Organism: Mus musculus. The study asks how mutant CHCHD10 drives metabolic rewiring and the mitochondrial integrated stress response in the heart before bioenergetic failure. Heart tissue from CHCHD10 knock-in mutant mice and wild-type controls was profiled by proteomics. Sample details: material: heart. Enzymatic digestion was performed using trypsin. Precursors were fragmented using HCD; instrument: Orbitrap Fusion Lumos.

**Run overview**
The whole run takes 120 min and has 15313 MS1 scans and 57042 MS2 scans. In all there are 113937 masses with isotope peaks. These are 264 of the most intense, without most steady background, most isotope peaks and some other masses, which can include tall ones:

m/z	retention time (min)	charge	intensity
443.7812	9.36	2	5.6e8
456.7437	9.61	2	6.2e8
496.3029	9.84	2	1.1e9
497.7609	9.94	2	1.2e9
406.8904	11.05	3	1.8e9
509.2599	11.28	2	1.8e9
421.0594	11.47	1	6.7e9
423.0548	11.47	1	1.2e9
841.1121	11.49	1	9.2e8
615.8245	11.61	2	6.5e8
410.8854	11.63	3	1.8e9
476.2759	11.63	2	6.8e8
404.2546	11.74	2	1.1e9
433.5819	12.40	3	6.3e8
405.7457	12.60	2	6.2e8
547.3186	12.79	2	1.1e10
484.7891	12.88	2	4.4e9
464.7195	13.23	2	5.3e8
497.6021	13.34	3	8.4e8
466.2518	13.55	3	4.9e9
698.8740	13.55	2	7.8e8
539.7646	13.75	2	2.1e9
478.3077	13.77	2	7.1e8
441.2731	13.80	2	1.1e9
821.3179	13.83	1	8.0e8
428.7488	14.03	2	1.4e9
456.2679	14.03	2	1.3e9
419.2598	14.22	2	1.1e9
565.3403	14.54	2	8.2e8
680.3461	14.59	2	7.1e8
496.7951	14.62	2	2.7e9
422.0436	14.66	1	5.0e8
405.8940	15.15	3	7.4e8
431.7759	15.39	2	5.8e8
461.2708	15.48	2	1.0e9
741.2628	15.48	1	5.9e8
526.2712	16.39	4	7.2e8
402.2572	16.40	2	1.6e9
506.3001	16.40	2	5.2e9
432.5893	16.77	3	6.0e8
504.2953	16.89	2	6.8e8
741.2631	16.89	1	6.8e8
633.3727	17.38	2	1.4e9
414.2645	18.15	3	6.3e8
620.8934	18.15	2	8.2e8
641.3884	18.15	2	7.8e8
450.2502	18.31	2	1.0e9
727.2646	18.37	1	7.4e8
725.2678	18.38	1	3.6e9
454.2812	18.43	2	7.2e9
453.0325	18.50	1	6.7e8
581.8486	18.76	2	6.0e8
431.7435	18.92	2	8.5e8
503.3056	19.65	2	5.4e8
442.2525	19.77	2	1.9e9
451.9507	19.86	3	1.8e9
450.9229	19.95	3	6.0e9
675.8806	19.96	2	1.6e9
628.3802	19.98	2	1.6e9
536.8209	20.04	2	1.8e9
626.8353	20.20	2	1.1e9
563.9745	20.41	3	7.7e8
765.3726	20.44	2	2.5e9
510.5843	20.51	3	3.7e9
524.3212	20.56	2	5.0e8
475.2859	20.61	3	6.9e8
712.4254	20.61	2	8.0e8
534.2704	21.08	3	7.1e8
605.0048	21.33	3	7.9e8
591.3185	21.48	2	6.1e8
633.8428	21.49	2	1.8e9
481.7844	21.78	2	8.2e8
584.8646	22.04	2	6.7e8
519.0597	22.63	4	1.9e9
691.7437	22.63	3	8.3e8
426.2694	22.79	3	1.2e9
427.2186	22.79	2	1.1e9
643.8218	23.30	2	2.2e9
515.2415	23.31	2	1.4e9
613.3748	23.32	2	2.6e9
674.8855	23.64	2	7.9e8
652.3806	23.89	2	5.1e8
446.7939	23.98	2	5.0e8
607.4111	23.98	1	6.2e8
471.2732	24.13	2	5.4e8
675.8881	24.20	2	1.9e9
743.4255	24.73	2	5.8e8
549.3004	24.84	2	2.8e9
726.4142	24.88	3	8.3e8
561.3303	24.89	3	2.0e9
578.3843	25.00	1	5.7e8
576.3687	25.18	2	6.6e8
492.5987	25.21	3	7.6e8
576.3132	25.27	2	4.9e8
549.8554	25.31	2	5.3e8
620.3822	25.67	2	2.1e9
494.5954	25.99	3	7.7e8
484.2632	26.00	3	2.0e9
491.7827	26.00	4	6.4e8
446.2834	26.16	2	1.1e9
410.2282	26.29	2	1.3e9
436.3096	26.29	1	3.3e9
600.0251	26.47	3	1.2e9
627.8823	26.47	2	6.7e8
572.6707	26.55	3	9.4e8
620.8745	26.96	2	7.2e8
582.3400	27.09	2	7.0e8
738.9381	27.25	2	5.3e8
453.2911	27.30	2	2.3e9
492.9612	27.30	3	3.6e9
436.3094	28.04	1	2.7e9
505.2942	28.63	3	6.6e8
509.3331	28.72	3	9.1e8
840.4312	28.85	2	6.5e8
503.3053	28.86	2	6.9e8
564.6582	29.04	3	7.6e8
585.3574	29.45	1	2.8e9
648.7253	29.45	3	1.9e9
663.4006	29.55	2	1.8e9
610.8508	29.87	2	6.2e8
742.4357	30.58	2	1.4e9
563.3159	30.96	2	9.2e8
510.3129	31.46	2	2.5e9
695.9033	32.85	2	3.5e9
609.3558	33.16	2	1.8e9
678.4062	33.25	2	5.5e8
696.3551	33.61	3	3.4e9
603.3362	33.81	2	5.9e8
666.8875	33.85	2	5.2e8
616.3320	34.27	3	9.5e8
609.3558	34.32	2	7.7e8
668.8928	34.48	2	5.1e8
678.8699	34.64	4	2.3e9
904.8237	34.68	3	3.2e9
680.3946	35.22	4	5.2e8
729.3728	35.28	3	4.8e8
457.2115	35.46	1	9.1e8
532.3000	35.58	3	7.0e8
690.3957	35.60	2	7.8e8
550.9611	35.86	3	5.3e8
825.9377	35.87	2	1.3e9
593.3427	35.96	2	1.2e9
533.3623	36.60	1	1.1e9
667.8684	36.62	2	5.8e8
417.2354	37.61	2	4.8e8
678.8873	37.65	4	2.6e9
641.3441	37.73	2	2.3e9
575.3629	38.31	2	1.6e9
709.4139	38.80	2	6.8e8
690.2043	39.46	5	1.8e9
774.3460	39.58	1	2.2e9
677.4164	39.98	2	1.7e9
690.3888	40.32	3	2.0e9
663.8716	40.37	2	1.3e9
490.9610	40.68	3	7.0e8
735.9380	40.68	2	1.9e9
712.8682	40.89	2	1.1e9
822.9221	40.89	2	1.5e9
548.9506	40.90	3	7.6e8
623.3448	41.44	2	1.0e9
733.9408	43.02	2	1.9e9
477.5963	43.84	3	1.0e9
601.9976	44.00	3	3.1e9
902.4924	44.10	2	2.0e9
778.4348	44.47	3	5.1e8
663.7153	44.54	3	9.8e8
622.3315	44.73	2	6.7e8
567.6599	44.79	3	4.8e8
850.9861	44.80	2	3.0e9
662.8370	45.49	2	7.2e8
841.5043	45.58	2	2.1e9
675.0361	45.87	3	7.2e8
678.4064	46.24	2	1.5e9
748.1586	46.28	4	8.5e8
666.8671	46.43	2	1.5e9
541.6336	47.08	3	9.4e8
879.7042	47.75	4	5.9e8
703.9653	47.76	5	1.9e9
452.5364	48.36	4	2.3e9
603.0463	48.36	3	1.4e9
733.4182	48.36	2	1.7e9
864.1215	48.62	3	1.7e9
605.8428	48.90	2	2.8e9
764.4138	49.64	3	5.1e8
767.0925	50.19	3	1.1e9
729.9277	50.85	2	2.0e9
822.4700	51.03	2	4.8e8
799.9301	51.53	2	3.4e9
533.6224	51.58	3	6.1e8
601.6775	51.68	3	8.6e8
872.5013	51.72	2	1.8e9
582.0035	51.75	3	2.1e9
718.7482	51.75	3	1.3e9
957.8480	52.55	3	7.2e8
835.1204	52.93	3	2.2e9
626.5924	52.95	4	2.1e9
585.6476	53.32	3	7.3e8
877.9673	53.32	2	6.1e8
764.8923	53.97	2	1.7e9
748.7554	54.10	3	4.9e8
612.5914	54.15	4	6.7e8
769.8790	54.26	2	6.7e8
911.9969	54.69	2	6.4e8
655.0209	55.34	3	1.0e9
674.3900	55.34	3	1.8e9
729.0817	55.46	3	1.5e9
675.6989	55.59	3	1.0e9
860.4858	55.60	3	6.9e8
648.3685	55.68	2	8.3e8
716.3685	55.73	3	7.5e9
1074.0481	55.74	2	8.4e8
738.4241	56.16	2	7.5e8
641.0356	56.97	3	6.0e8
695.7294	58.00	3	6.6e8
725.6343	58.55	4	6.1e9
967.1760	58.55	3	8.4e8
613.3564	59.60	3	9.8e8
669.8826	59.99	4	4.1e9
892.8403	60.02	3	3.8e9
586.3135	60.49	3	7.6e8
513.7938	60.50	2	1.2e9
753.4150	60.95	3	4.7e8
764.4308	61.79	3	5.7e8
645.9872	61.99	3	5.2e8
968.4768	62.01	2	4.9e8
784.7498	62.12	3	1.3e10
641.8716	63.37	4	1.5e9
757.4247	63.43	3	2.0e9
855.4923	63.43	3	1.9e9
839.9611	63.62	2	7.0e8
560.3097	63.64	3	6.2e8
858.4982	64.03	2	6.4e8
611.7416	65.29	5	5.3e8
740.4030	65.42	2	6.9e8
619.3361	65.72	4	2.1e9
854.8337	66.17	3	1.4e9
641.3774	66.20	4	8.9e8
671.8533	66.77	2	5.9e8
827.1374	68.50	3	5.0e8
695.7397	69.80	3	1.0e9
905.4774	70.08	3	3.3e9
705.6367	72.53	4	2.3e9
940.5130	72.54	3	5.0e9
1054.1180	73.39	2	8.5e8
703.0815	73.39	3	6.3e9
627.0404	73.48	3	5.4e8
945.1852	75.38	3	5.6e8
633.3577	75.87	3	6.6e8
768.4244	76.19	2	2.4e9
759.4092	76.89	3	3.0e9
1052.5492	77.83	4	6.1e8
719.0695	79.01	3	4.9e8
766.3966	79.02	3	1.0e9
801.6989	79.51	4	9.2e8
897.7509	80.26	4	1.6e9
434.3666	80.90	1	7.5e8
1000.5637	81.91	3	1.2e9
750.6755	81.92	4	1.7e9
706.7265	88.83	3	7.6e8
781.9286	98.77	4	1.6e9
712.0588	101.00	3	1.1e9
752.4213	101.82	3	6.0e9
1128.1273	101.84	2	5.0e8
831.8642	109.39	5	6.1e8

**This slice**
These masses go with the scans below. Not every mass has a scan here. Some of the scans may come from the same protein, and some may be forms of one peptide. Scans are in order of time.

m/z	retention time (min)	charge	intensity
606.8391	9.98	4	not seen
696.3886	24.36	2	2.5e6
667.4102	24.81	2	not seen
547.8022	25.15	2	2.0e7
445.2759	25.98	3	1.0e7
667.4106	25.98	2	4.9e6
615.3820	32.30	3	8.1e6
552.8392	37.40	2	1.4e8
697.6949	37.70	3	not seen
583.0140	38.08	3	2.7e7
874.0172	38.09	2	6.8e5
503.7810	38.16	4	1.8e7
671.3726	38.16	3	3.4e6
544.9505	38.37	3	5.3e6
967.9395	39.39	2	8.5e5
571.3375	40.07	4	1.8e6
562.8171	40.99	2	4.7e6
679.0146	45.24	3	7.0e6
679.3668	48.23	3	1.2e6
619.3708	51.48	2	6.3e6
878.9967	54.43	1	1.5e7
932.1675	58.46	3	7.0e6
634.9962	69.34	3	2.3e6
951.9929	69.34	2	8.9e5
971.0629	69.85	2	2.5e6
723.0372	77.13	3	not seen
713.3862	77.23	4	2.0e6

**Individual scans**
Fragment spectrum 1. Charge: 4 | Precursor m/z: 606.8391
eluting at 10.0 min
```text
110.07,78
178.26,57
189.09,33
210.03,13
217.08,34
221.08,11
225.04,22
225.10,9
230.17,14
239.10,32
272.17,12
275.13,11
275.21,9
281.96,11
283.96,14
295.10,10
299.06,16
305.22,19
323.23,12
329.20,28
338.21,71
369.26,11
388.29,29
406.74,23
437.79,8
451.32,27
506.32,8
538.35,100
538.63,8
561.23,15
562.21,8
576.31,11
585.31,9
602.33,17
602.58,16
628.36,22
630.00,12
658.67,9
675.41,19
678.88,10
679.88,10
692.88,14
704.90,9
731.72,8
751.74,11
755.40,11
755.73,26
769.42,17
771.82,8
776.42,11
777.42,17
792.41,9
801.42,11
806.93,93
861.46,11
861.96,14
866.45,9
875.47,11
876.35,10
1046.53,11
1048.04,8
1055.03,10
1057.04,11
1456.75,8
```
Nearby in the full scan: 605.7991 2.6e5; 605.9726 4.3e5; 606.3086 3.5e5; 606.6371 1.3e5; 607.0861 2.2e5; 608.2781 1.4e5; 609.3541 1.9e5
Best candidate: (+304.21)-K(+304.21)HHEDEIDHHSK(+304.21) - 99%
Annotation:
imm. H: 110.07
int. HS: 225.10
int. HH: 275.13
whole tag: 305.22
y3-H2O++: 329.20
y3++: 338.21
b1++: 369.26
y4++: 406.74
b2++: 437.79
y1: 451.32
b3++: 506.32
y2: 538.35
y7-H2O++: 576.31
precursor-H2O++++: 602.33
precursor-NH3++++: 602.58
b5++: 628.36
b11+++: 658.67
y3: 675.41
b6++: 692.88
b8++: 806.93
b9-H2O++: 866.45
b9++: 875.47

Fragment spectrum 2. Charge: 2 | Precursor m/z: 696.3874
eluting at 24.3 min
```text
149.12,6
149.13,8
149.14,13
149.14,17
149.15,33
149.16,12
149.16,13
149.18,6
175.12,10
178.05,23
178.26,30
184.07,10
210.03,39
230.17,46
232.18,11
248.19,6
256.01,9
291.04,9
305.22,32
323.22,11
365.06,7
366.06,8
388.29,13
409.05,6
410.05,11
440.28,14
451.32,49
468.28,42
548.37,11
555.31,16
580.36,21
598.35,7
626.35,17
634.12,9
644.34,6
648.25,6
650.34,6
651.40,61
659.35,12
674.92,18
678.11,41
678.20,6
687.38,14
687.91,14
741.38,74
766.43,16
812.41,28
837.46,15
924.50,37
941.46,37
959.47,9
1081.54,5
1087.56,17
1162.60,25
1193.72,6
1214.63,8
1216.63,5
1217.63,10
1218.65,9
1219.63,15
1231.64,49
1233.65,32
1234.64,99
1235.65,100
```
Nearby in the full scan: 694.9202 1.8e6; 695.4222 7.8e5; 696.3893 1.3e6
Best candidate: (+304.21)-YSADAEK(+304.21) - 99%
Annotation:
whole tag: 305.22
a1: 440.28
y1: 451.32
b1: 468.28
b2: 555.31
y2: 580.36
a3: 598.35
b3: 626.35
y3: 651.40
precursor-H2O++: 687.38
b4: 741.38
y4: 766.43
b5: 812.41
y5: 837.46
y6: 924.50
b6: 941.46

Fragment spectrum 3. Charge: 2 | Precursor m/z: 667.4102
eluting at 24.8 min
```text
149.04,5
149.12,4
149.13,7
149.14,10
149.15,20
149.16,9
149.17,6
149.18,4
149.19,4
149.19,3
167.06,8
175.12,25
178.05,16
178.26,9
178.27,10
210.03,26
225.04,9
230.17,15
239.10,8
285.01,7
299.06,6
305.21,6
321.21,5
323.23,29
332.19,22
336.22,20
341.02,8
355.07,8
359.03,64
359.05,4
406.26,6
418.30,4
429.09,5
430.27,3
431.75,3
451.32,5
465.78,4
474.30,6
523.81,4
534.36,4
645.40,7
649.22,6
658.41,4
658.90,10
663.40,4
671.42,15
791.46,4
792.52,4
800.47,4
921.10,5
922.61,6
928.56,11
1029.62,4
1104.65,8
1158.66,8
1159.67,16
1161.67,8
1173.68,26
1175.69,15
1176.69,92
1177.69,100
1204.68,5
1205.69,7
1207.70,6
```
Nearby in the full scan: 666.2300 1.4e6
Best candidate: TK(+304.21)EQLAALR - 70%; alternatively none of these - 30%
Annotation:
y1: 175.12
whole tag: 305.21
b7++: 523.81
b2: 534.36
precursor-H2O++: 658.41
precursor-NH3++: 658.90
b3: 663.40
y6: 671.42
b4: 791.46
y7: 800.47

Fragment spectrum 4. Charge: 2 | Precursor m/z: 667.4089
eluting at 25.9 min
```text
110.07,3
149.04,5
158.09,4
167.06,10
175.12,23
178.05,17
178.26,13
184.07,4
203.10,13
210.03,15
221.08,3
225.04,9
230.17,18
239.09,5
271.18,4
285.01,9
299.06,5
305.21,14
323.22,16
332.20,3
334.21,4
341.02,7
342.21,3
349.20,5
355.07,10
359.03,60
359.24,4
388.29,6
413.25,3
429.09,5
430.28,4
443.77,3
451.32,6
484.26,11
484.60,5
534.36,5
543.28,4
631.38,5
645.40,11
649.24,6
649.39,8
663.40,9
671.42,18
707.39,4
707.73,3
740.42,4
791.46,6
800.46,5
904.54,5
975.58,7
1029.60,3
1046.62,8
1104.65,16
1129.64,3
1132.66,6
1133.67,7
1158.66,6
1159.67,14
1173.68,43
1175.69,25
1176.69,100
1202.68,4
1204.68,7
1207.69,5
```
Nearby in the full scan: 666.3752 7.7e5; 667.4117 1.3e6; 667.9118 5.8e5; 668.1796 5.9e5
Best candidate: TK(+304.21)EQLAALR - 99%
Annotation:
y1-NH3: 158.09
y1: 175.12
y2-NH3: 271.18
whole tag: 305.21
y3-NH3: 342.21
y3: 359.24
y4-NH3: 413.25
y4: 430.28
b5-H2O++: 443.77
b2: 534.36
b3-H2O: 645.40
b3: 663.40
y6: 671.42
b4: 791.46
y7: 800.46
b5: 904.54
b6: 975.58
b7: 1046.62

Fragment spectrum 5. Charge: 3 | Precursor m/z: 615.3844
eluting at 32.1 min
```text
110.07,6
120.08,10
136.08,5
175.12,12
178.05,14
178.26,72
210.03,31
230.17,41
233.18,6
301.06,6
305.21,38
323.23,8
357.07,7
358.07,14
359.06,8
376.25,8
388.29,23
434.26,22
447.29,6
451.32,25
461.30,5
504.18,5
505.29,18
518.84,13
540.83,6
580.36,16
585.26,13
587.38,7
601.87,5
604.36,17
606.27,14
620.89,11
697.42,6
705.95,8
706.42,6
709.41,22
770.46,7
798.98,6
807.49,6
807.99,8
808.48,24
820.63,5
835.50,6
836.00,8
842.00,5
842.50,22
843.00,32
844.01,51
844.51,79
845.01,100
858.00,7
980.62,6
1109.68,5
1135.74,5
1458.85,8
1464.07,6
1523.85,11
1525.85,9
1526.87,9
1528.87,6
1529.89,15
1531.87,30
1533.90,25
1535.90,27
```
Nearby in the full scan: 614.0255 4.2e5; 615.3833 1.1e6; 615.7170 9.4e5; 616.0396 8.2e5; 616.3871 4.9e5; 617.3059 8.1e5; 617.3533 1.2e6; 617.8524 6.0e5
Best candidate: (+304.21)-EAVK(+304.21)VEEK(+304.21) - 99%
Annotation:
whole tag: 305.21
b1: 434.26
y6+++: 447.29
y1: 451.32
b2: 505.29
b4++: 518.84
y2: 580.36
b3: 604.36
y5++: 620.89
b7++: 697.42
y7++: 705.95
y3: 709.41
y4: 808.48
b5: 1135.74

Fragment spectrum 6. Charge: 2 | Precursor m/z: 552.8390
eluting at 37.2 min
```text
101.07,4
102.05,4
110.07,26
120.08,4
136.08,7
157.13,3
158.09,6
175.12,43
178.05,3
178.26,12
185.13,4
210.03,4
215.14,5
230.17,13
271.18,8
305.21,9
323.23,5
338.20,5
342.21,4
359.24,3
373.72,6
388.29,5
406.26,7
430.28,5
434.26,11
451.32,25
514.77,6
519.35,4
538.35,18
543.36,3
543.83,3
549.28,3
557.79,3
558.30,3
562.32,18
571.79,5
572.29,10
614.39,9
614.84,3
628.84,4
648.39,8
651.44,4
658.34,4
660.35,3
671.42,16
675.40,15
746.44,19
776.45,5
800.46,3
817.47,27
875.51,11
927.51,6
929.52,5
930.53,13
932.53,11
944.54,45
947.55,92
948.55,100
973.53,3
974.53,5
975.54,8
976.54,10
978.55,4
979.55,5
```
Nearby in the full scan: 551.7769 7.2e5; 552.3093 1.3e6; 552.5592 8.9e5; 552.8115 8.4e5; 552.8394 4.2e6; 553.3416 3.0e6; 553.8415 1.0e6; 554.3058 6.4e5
Compared with scan 4, the neutral mass is about 229.14 Da lighter. The peaks in common include scan 4's y1, y3, y4 and y6. Moved by the same mass: that scan's b3 to 434.26 (b1 here), b4 to 562.32 (b2 here), b5 to 675.40 (b3 here), b6 to 746.44 (b4 here), b7 to 817.47 (b5 here).
Best candidate: (+304.21)-EQLAALR - 99%
Annotation:
imm. Q: 101.07
imm. E: 102.05
y1-NH3: 158.09
y1: 175.12
y2-NH3: 271.18
whole tag: 305.21
y3-NH3: 342.21
y3: 359.24
a1: 406.26
y4: 430.28
b1: 434.26
y5: 543.36
precursor-H2O++: 543.83
b2: 562.32
y6: 671.42
b3: 675.40
b4: 746.44
b5: 817.47

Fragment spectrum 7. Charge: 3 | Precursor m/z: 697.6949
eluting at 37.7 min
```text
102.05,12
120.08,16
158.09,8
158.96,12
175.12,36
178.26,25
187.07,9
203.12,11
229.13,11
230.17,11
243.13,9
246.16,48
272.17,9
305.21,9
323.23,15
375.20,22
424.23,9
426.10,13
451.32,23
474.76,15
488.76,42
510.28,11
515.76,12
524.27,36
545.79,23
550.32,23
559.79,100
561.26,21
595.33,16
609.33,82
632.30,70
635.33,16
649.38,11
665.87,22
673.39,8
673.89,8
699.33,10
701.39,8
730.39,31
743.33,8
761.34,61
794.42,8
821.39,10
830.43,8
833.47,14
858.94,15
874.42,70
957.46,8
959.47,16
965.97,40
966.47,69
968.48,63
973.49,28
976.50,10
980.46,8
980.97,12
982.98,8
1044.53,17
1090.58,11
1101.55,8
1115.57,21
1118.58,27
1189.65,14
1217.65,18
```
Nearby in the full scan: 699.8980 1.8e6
Best candidate: (+304.21)-RQEEEAAVLEAGEEAR - 99%
Annotation:
imm. E: 102.05
y1-NH3: 158.09
y1: 175.12
int. GE: 187.07
y2-NH3: 229.13
int. LE: 243.13
y2: 246.16
whole tag: 305.21
y3: 375.20
b4++: 424.23
b5++: 488.76
b6-NH3++: 515.76
b6++: 524.27
b7++: 559.79
y5: 561.26
b8++: 609.33
y6: 632.30
b9++: 665.87
b3-NH3: 701.39
b10++: 730.39
y7-H2O: 743.33
y7: 761.34
b12++: 794.42
b4-NH3: 830.43
b13++: 858.94
y8: 874.42
b5-NH3: 959.47
y9: 973.49
b5: 976.50
y10: 1044.53
a7: 1090.58
b7-NH3: 1101.55
y11: 1115.57
b7: 1118.58
a8: 1189.65
b8: 1217.65

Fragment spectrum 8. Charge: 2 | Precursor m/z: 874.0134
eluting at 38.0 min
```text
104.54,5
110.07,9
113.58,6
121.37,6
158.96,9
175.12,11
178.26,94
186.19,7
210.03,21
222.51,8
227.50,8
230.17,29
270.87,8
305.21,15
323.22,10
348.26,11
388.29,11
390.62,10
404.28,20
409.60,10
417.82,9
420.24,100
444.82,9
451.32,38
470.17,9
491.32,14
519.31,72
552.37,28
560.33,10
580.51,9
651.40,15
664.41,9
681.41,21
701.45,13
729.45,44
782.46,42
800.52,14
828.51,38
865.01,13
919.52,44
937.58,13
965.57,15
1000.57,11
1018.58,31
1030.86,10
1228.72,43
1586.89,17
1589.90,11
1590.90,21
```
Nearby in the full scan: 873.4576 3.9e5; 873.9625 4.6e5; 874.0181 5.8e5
Best candidate: (+304.21)-DVPIVHTETK(+304.21) - 99%
Annotation:
imm. H: 110.07
whole tag: 305.21
b1: 420.24
y1: 451.32
a2: 491.32
b2: 519.31
y2: 552.37
y3: 681.41
a4: 701.45
b4: 729.45
y4: 782.46
a5: 800.52
b5: 828.51
precursor-H2O++: 865.01
y5: 919.52
a6: 937.58
b6: 965.57
y6-H2O: 1000.57
y6: 1018.58
y8: 1228.72

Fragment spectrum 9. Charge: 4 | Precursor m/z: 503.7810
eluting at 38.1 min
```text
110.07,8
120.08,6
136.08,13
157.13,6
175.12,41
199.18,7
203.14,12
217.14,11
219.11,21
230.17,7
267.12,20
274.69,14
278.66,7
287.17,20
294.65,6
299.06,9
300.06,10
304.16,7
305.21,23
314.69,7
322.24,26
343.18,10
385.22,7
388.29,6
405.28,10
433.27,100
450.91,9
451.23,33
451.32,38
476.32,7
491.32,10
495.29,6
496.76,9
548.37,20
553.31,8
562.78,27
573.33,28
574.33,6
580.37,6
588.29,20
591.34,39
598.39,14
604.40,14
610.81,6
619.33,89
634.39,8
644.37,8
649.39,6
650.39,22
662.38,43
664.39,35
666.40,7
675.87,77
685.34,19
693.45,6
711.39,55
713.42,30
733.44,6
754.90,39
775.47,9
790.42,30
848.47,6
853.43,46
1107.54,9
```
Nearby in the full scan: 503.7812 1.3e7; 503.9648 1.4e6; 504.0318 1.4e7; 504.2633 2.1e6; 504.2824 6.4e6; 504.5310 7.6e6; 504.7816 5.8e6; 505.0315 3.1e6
Best candidate: (+304.21)-QASALIDRPAPHFER - 99%
Annotation:
imm. H: 110.07
imm. F: 120.08
y1: 175.12
y4++: 294.65
y2: 304.16
whole tag: 305.21
y5++: 343.18
int. IDR: 385.22
a1: 405.28
b1: 433.27
y11+++: 450.91
y3: 451.23
a2: 476.32
y8-NH3++: 496.76
y9++: 562.78
b3-H2O: 573.33
y4: 588.29
b3: 591.34
y10-NH3++: 610.81
y10++: 619.33
a4: 634.39
b4-H2O: 644.37
b4: 662.38
b10++: 664.39
y11++: 675.87
y5: 685.34
y12++: 711.39
y13++: 754.90
b5: 775.47
y14++: 790.42
y7: 853.43
y9-NH3: 1107.54

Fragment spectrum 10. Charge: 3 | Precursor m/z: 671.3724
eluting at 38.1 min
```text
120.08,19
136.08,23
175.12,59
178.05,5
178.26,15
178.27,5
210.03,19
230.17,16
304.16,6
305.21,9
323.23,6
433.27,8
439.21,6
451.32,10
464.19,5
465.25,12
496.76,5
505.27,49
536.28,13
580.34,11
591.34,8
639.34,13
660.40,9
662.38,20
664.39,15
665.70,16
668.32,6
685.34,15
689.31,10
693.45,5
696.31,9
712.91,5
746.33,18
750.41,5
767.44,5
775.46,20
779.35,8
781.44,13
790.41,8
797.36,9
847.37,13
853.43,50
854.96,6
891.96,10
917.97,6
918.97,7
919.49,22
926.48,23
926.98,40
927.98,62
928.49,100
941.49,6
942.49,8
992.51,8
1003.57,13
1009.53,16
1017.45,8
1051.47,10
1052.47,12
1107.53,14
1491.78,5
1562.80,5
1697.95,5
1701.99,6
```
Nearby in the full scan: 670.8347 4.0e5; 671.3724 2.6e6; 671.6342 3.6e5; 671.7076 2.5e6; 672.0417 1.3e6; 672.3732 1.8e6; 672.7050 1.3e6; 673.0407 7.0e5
Same neutral mass as scan 9, at another charge and at about the same time. The peaks in common include scan 9's b4, b5, b10++, y1, y2, y5, y7 and y14++.
Best candidate: (+304.21)-QASALIDRPAPHFER - 99%
Annotation:
imm. F: 120.08
y1: 175.12
y2: 304.16
whole tag: 305.21
b1: 433.27
y8-NH3++: 496.76
y8++: 505.27
b8++: 580.34
b3: 591.34
b4: 662.38
b10++: 664.39
precursor-NH3+++: 665.70
y5-NH3: 668.32
y5: 685.34
b11++: 712.91
b5: 775.46
b12++: 781.44
y14++: 790.41
y7: 853.43
b14++: 919.49
y8-NH3: 992.51
b7: 1003.57
y8: 1009.53
y9-NH3: 1107.53
y13-NH3: 1491.78
y14-NH3: 1562.80
Apparently also in the isolation window: (+304.21)-C(+57.02)AC(+57.02)TYGFTGPQC(+57.02)ER, 3+, precursor 670.97. Ions: y3 464.19, b2 536.28, y5 689.31, b3 696.31, y6 746.33, b4 797.36, y7 847.37, b6 1017.45, y9 1051.47

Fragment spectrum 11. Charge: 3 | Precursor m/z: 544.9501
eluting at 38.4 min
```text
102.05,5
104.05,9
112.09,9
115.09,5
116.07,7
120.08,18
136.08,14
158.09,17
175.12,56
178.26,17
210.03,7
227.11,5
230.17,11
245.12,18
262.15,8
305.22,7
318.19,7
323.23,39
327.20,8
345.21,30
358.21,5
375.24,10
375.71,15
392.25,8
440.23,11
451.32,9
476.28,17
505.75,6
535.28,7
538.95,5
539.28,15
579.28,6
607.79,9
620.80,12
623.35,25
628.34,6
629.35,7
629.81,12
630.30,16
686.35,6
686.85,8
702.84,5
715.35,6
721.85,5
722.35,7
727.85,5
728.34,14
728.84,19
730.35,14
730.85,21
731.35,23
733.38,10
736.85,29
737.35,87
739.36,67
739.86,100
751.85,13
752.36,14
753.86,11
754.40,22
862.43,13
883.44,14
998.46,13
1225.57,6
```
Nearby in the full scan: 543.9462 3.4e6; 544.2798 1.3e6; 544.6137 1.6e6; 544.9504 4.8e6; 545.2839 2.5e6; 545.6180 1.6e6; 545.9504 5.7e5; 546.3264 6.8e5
Best candidate: (+304.21)-SSRDEMFTLSR - 99%
Annotation:
imm. E: 102.05
imm. M: 104.05
imm. R-NH3: 112.09
imm. F: 120.08
y1-NH3: 158.09
y1: 175.12
y2-NH3: 245.12
y2: 262.15
whole tag: 305.22
b3++: 318.19
y3-NH3: 358.21
y3: 375.24
b4++: 375.71
b1: 392.25
b5++: 440.23
y4: 476.28
b6++: 505.75
precursor-H2O+++: 538.95
precursor-NH3+++: 539.28
b7++: 579.28
b8-H2O++: 620.80
y5: 623.35
b8++: 629.81
b9++: 686.35
b9++ 13C: 686.85
b4-NH3: 733.38
y6: 754.40
b5-NH3: 862.43
y7: 883.44
y8: 998.46

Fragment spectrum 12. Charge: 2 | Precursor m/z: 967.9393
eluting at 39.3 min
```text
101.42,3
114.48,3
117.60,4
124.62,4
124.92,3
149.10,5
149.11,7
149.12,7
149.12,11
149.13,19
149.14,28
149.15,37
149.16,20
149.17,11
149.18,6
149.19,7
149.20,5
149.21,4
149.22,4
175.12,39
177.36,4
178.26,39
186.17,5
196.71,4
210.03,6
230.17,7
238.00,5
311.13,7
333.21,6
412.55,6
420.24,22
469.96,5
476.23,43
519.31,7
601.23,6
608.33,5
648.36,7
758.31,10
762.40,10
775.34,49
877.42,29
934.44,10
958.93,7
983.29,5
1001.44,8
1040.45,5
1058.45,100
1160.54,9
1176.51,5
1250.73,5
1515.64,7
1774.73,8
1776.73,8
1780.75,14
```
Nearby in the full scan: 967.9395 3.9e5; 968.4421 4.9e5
Best candidate: (+304.21)-DVENDGPEPSDWDR - 99%
Annotation:
y1: 175.12
b1: 420.24
y3: 476.23
b2: 519.31
int. PSDWD: 601.23
b3: 648.36
b4: 762.40
y6: 775.34
b5: 877.42
b6: 934.44
precursor-H2O++: 958.93
y8: 1001.44
y9-H2O: 1040.45
y9: 1058.45
b8: 1160.54
y13: 1515.64

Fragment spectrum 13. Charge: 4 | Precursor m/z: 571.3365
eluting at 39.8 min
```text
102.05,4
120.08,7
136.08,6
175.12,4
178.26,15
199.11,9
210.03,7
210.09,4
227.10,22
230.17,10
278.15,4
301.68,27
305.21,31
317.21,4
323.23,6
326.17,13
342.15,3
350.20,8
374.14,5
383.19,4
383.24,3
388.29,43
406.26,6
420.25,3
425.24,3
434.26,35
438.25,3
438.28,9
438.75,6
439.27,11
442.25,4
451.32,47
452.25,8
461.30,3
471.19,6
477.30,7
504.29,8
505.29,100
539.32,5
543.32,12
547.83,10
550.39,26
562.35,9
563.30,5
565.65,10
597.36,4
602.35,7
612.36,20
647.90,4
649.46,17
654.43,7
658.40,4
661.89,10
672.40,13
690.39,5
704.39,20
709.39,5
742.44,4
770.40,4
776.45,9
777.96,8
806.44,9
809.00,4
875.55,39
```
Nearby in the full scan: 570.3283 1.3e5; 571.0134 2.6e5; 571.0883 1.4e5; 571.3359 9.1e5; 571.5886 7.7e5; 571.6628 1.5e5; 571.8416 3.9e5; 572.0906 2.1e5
Best candidate: (+304.21)-EAPPM(+15.99)EK(+304.21)PEVVK(+304.21) - 99%
Annotation:
imm. E: 102.05
int. PE-CO: 199.11
int. PE: 227.10
whole tag: 305.21
int. PEV: 326.17
int. PPM(+15.99): 342.15
int. PM(+15.99)E: 374.14
a1: 406.26
int. PEVV: 425.24
b1: 434.26
y5++: 438.28
y1: 451.32
int. PPM(+15.99)E: 471.19
a2: 477.30
b2: 505.29
y2: 550.39
int. EK(+304.21): 562.35
b3: 602.35
y3: 649.46
y6++: 654.43
b7++: 704.39
int. M(+15.99)EK(+304.21): 709.39
int. PM(+15.99)EK(+304.21): 806.44
y5: 875.55

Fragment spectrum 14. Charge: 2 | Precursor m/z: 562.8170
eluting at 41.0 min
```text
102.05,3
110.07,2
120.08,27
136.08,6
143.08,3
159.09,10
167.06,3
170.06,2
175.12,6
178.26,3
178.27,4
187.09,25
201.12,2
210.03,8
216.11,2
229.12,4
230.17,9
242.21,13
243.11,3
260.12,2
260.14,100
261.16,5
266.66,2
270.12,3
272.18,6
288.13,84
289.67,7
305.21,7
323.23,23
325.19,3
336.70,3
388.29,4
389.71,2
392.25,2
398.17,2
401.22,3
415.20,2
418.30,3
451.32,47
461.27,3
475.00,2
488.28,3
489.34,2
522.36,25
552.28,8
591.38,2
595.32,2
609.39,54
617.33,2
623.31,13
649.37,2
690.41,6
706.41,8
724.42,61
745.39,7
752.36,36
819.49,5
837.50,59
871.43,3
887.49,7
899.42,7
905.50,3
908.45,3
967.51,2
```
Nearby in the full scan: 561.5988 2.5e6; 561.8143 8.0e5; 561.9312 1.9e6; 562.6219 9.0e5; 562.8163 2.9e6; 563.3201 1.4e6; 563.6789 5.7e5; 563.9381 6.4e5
Best candidate: TWLDSAK(+304.21) - 99%
Annotation:
imm. W: 159.09
int. LD-CO: 201.12
int. LD: 229.12
a2: 260.14
b2-H2O: 270.12
b2: 288.13
whole tag: 305.21
b3: 401.22
int. WLD: 415.20
y1: 451.32
y2: 522.36
y3-H2O: 591.38
y3: 609.39
y4-H2O: 706.41
y4: 724.42
y5-H2O: 819.49
y5: 837.50

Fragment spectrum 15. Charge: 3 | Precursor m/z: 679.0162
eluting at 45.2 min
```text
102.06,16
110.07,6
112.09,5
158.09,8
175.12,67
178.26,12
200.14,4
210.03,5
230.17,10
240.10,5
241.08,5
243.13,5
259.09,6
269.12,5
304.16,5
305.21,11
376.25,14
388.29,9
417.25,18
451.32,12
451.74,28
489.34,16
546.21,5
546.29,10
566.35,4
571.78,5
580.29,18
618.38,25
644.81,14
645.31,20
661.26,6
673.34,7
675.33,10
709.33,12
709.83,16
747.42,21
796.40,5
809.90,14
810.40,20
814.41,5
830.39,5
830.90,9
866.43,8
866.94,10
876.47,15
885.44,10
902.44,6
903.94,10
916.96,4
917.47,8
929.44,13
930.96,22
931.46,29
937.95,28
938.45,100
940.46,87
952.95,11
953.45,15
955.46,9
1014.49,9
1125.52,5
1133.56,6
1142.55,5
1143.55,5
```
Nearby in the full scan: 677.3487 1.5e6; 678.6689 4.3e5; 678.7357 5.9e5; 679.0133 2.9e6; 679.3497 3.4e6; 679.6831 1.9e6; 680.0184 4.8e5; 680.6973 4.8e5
Best candidate: (+304.21)-ALEEEQEAREELER - 99%
Annotation:
imm. E: 102.06
imm. R-NH3: 112.09
y1-NH3: 158.09
y1: 175.12
int. EE-H2O: 241.08
int. LE: 243.13
int. EE: 259.09
y2: 304.16
whole tag: 305.21
b1: 376.25
y3: 417.25
y7++: 451.74
b2: 489.34
y4: 546.29
y9-NH3++: 571.78
y9++: 580.29
b3: 618.38
y10++: 644.81
y10++ 13C: 645.31
precursor-NH3+++: 673.34
y5: 675.33
y11++: 709.33
y11++ 13C: 709.83
b4: 747.42
b11++: 809.90
b11++ 13C: 810.40
y6-NH3: 814.41
y13++: 830.39
y13++ 13C: 830.90
b12++: 866.43
b12++ 13C: 866.94
b5: 876.47
y7-NH3: 885.44
b13++: 930.96
b13++ 13C: 931.46
y8-NH3: 1014.49
b7: 1133.56
y9-NH3: 1142.55
y9-NH3 13C: 1143.55

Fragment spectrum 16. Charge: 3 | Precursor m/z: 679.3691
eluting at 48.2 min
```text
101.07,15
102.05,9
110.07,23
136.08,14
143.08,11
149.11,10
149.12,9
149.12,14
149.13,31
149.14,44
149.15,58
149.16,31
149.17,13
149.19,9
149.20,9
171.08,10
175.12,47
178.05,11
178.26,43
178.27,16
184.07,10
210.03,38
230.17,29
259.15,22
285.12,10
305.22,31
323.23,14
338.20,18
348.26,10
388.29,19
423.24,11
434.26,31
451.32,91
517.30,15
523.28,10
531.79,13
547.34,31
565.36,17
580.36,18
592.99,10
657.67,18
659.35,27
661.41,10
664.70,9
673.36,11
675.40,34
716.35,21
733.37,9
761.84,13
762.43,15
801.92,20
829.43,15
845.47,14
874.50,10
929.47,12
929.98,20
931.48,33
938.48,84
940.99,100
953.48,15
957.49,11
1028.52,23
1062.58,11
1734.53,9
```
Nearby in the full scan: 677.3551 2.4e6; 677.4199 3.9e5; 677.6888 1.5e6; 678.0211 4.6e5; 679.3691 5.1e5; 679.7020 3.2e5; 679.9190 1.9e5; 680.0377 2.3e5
Best candidate: (+304.21)-ELQSTQAQLSEWRR - 99%
Annotation:
imm. Q: 101.07
imm. E: 102.05
y1: 175.12
y3++: 259.15
whole tag: 305.22
b1: 434.26
y3: 517.30
y8++: 523.28
b2: 547.34
precursor-H2O+++: 673.36
b3: 675.40
y5-NH3: 716.35
y5: 733.37
b4: 762.43
y13++: 801.92
y6-NH3: 829.43
b5-H2O: 845.47
b13++: 931.48
y7-NH3: 957.49
y8-NH3: 1028.52
b7: 1062.58

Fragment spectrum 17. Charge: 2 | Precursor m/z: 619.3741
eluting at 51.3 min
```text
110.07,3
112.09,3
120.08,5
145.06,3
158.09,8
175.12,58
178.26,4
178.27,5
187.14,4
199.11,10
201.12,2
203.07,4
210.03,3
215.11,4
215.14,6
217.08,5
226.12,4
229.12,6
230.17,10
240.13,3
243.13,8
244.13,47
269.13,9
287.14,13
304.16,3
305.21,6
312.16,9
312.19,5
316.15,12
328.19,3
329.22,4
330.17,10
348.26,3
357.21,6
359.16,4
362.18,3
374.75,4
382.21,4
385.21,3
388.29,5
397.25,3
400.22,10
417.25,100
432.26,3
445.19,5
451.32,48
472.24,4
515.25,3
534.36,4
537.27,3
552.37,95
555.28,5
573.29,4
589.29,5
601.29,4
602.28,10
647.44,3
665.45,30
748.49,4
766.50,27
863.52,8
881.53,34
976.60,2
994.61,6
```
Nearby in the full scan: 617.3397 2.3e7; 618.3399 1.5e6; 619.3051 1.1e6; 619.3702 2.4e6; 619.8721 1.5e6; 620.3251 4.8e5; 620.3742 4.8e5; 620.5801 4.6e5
Best candidate: SGVLDTLTK(+304.21) - 99%
Annotation:
b2: 145.06
int. TL-CO: 187.14
int. LD-CO: 201.12
int. TL: 215.14
int. DT: 217.08
b3-H2O: 226.12
int. LD: 229.12
b3: 244.13
whole tag: 305.21
int. LDT-H2O: 312.16
int. VLD: 328.19
a4: 329.22
int. LDT: 330.17
b4: 357.21
y4-H2O++: 374.75
int. GVLD: 385.21
y5-H2O++: 432.26
y1: 451.32
b5: 472.24
y2-H2O: 534.36
y2: 552.37
b6-H2O: 555.28
b6: 573.29
y3-H2O: 647.44
y3: 665.45
y4-H2O: 748.49
y4: 766.50
y5-H2O: 863.52
y5: 881.53
y6-H2O: 976.60
y6: 994.61

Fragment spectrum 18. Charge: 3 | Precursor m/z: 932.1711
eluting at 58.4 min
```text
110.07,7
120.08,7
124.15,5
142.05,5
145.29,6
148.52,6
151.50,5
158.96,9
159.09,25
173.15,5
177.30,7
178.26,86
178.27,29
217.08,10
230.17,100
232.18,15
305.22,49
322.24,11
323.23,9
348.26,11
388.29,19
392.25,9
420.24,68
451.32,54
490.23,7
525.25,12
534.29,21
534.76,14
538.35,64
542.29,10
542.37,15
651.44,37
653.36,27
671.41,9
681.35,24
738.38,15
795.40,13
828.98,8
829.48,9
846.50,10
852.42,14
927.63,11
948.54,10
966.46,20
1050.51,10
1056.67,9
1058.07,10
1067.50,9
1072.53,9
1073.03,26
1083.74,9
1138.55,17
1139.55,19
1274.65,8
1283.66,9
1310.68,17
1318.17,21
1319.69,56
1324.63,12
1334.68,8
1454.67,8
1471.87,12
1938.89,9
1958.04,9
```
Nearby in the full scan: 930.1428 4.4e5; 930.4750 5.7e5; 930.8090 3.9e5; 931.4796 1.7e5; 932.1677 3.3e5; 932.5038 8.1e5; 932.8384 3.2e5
Best candidate: (+304.21)-DNFGGGNTAWEEEK(+304.21)LSK(+304.21) - 99%
Annotation:
imm. F: 120.08
imm. W: 159.09
whole tag: 305.22
a1: 392.25
b1: 420.24
y1: 451.32
b2: 534.29
y2: 538.35
y4++: 542.37
y3: 651.44
a3: 653.36
y6++: 671.41
b3: 681.35
b4: 738.38
b5: 795.40
y8++: 828.98
y8++ 13C: 829.48
b6: 852.42
b7: 966.46
b8: 1067.50
b14++: 1072.53
y4: 1083.74
b9: 1138.55
b9 13C: 1139.55
b10: 1324.63

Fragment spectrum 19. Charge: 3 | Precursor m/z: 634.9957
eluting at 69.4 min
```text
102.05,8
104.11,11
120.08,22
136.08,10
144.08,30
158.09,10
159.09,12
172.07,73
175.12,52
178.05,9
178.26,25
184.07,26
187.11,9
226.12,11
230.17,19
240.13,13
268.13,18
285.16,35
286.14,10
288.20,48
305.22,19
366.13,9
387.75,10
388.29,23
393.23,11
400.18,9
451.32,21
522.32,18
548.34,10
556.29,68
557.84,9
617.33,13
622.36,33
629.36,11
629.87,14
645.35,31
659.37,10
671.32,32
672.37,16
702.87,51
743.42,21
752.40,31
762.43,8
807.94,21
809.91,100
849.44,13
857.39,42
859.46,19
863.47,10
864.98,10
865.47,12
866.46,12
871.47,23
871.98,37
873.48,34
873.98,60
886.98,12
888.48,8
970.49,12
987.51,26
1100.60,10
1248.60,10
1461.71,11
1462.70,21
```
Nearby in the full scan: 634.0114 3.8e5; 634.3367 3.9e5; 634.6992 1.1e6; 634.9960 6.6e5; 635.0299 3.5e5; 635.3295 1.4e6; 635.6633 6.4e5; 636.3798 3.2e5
Best candidate: NGIDVDK(+304.21)WDYFAR - 99%
Annotation:
imm. F: 120.08
imm. Y: 136.08
a2: 144.08
y1-NH3: 158.09
imm. W: 159.09
b2: 172.07
y1: 175.12
b3-NH3: 268.13
b3: 285.16
int. GID: 286.14
whole tag: 305.22
y3: 393.23
b4: 400.18
int. DK(+304.21): 548.34
y4: 556.29
y7++: 645.35
y5: 671.32
y8++: 702.87
y9++: 752.40
int. DVDK(+304.21): 762.43
y10++: 809.91
int. DK(+304.21)WD: 849.44
y6: 857.39
y11++: 866.46

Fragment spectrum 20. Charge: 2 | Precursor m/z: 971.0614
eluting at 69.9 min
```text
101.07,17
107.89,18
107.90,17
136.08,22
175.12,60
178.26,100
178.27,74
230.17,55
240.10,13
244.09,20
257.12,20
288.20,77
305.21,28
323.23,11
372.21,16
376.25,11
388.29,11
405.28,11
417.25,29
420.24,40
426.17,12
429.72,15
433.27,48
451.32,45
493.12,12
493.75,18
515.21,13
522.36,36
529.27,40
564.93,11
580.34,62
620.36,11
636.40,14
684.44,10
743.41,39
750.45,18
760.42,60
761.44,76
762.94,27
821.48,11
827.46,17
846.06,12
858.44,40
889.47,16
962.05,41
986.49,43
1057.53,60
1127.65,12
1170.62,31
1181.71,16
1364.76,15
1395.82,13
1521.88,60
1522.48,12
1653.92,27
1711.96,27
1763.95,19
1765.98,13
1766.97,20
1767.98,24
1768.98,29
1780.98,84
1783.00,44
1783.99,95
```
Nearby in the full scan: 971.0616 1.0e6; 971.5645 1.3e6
Best candidate: (+304.21)-DSLK(+304.21)ETIEELR - 99%
Annotation:
y1: 175.12
y2: 288.20
whole tag: 305.21
y6-NH3++: 372.21
y3: 417.25
b1: 420.24
y4-NH3: 529.27
b3: 620.36
y6: 760.42
y10++: 761.44
b8++: 762.94
b9++: 827.46
y7: 889.47
precursor-H2O++: 962.05
b5: 1181.71
b7: 1395.82
y10: 1521.88
b9: 1653.92

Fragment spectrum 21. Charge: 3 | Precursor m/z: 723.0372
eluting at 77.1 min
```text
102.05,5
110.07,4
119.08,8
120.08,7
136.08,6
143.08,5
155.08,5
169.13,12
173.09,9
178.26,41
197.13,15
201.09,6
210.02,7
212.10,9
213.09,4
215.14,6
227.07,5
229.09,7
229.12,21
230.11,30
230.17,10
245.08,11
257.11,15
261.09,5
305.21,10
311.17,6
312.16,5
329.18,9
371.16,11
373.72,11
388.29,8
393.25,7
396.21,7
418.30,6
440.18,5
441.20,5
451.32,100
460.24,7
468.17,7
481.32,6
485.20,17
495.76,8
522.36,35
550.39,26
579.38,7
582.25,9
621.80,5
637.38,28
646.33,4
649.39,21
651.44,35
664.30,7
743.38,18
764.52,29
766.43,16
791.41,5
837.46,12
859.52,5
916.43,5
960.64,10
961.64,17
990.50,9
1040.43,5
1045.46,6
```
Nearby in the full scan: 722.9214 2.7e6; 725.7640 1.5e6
Best candidate: TQVTELEDELTAAEDAK(+304.21) - 99%
Annotation:
imm. E: 102.05
b2-H2O: 212.10
b2-NH3: 213.09
b2: 230.11
whole tag: 305.21
b3-H2O: 311.17
b3-NH3: 312.16
b3: 329.18
y1: 451.32
y2: 522.36
y3: 637.38
y4: 766.43
y5: 837.46
b8: 916.43
b9: 1045.46

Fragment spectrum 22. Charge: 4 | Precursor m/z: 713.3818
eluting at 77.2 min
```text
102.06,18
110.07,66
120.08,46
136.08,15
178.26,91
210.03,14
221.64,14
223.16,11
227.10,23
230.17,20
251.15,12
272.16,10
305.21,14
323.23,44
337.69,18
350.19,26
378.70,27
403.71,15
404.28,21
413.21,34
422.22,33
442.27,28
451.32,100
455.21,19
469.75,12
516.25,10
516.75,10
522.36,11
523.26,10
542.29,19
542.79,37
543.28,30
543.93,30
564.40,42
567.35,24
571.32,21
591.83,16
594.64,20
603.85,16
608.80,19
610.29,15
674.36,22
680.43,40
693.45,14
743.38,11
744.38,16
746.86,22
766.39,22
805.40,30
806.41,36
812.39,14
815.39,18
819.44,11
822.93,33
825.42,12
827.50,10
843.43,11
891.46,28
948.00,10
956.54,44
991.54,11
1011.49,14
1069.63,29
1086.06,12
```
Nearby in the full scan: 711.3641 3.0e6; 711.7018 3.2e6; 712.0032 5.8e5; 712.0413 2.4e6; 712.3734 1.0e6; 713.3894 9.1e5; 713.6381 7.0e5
Best candidate: (+304.21)-HEQGSIEMFEHLVNSNELK(+304.21) picked at isotope +1 - 85%; alternatively none of these - 15%
Annotation:
imm. E: 102.06
imm. H: 110.07
imm. F: 120.08
b1++: 221.64
int. HL-CO: 223.16
int. HL: 251.15
whole tag: 305.21
b3++: 350.19
b4++: 378.70
b5-H2O++: 413.21
b5++: 422.22
b1: 442.27
y1: 451.32
b6-H2O++: 469.75
b7++: 543.28
b11+++: 543.93
y2: 564.40
b2: 571.32
b8++: 608.80
y3: 693.45
b10++: 746.86
b11++: 815.39
b5-H2O: 825.42
b5: 843.43
y6-NH3: 991.54

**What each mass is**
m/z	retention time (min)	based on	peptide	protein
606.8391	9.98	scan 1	(+304.21)-K(+304.21)HHEDEIDHHSK(+304.21)	Atp5if1
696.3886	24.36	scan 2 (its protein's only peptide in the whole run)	(+304.21)-YSADAEK(+304.21)	Stag1 (rests on one peptide)
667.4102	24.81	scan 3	TK(+304.21)EQLAALR (uncertain)	Atp5if1, if the peptide is right
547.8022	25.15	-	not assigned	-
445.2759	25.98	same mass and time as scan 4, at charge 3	TK(+304.21)EQLAALR	Atp5if1
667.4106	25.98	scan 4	TK(+304.21)EQLAALR	Atp5if1
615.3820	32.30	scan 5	(+304.21)-EAVK(+304.21)VEEK(+304.21)	Epb41
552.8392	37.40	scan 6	(+304.21)-EQLAALR	Atp5if1
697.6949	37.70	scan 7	(+304.21)-RQEEEAAVLEAGEEAR	Myh14
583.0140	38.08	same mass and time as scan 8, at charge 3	(+304.21)-DVPIVHTETK(+304.21)	Epb41
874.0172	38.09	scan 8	(+304.21)-DVPIVHTETK(+304.21)	Epb41
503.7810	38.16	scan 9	(+304.21)-QASALIDRPAPHFER	Epb41
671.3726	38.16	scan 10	(+304.21)-QASALIDRPAPHFER	Epb41
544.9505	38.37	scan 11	(+304.21)-SSRDEMFTLSR	Myh14
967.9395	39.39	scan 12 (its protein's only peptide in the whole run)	(+304.21)-DVENDGPEPSDWDR	Ppp2r3a (rests on one peptide)
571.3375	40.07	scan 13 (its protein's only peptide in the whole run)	(+304.21)-EAPPM(+15.99)EK(+304.21)PEVVK(+304.21)	Rps15 (rests on one peptide)
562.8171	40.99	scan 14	TWLDSAK(+304.21)	Epb41
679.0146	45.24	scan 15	(+304.21)-ALEEEQEAREELER	Myh14
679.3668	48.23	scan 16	(+304.21)-ELQSTQAQLSEWRR	Myh14
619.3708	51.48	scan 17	SGVLDTLTK(+304.21)	Mycbp
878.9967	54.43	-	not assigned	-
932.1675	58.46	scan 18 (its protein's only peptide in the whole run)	(+304.21)-DNFGGGNTAWEEEK(+304.21)LSK(+304.21)	Creld1 (rests on one peptide)
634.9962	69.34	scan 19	NGIDVDK(+304.21)WDYFAR	Samhd1
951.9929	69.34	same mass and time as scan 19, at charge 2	NGIDVDK(+304.21)WDYFAR	Samhd1
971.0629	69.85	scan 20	(+304.21)-DSLK(+304.21)ETIEELR	Hook3
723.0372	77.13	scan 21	TQVTELEDELTAAEDAK(+304.21)	Myh14
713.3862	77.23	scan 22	(+304.21)-HEQGSIEMFEHLVNSNELK(+304.21) picked at isotope +1	Samhd1

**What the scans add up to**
- Scans 1, 4 and 6: 3 peptides of ATPase inhibitor, mitochondrial (Atp5if1, O35143). These scans cover residues 63-83 of its 106 residues. Scan 3 may belong here too.
- Scans 5, 8, 9, 10 and 14: 4 peptides of Protein 4.1 (Epb41, P48193). These scans cover residues 264-270, 520-534, 584-591 and 748-757 of its 858 residues.
- Scans 7, 11, 15, 16 and 21: 5 peptides of Myosin-14 (Myh14, Q6URW6). These scans cover residues 1386-1415, 1512-1525, 1567-1583 and 1687-1697 of its 2000 residues.
- Scans 19 and 22: 2 peptides of Deoxynucleoside triphosphate triphosphohydrolase SAMHD1 (Samhd1, Q60710). These scans cover residues 265-283 and 338-350 of its 658 residues.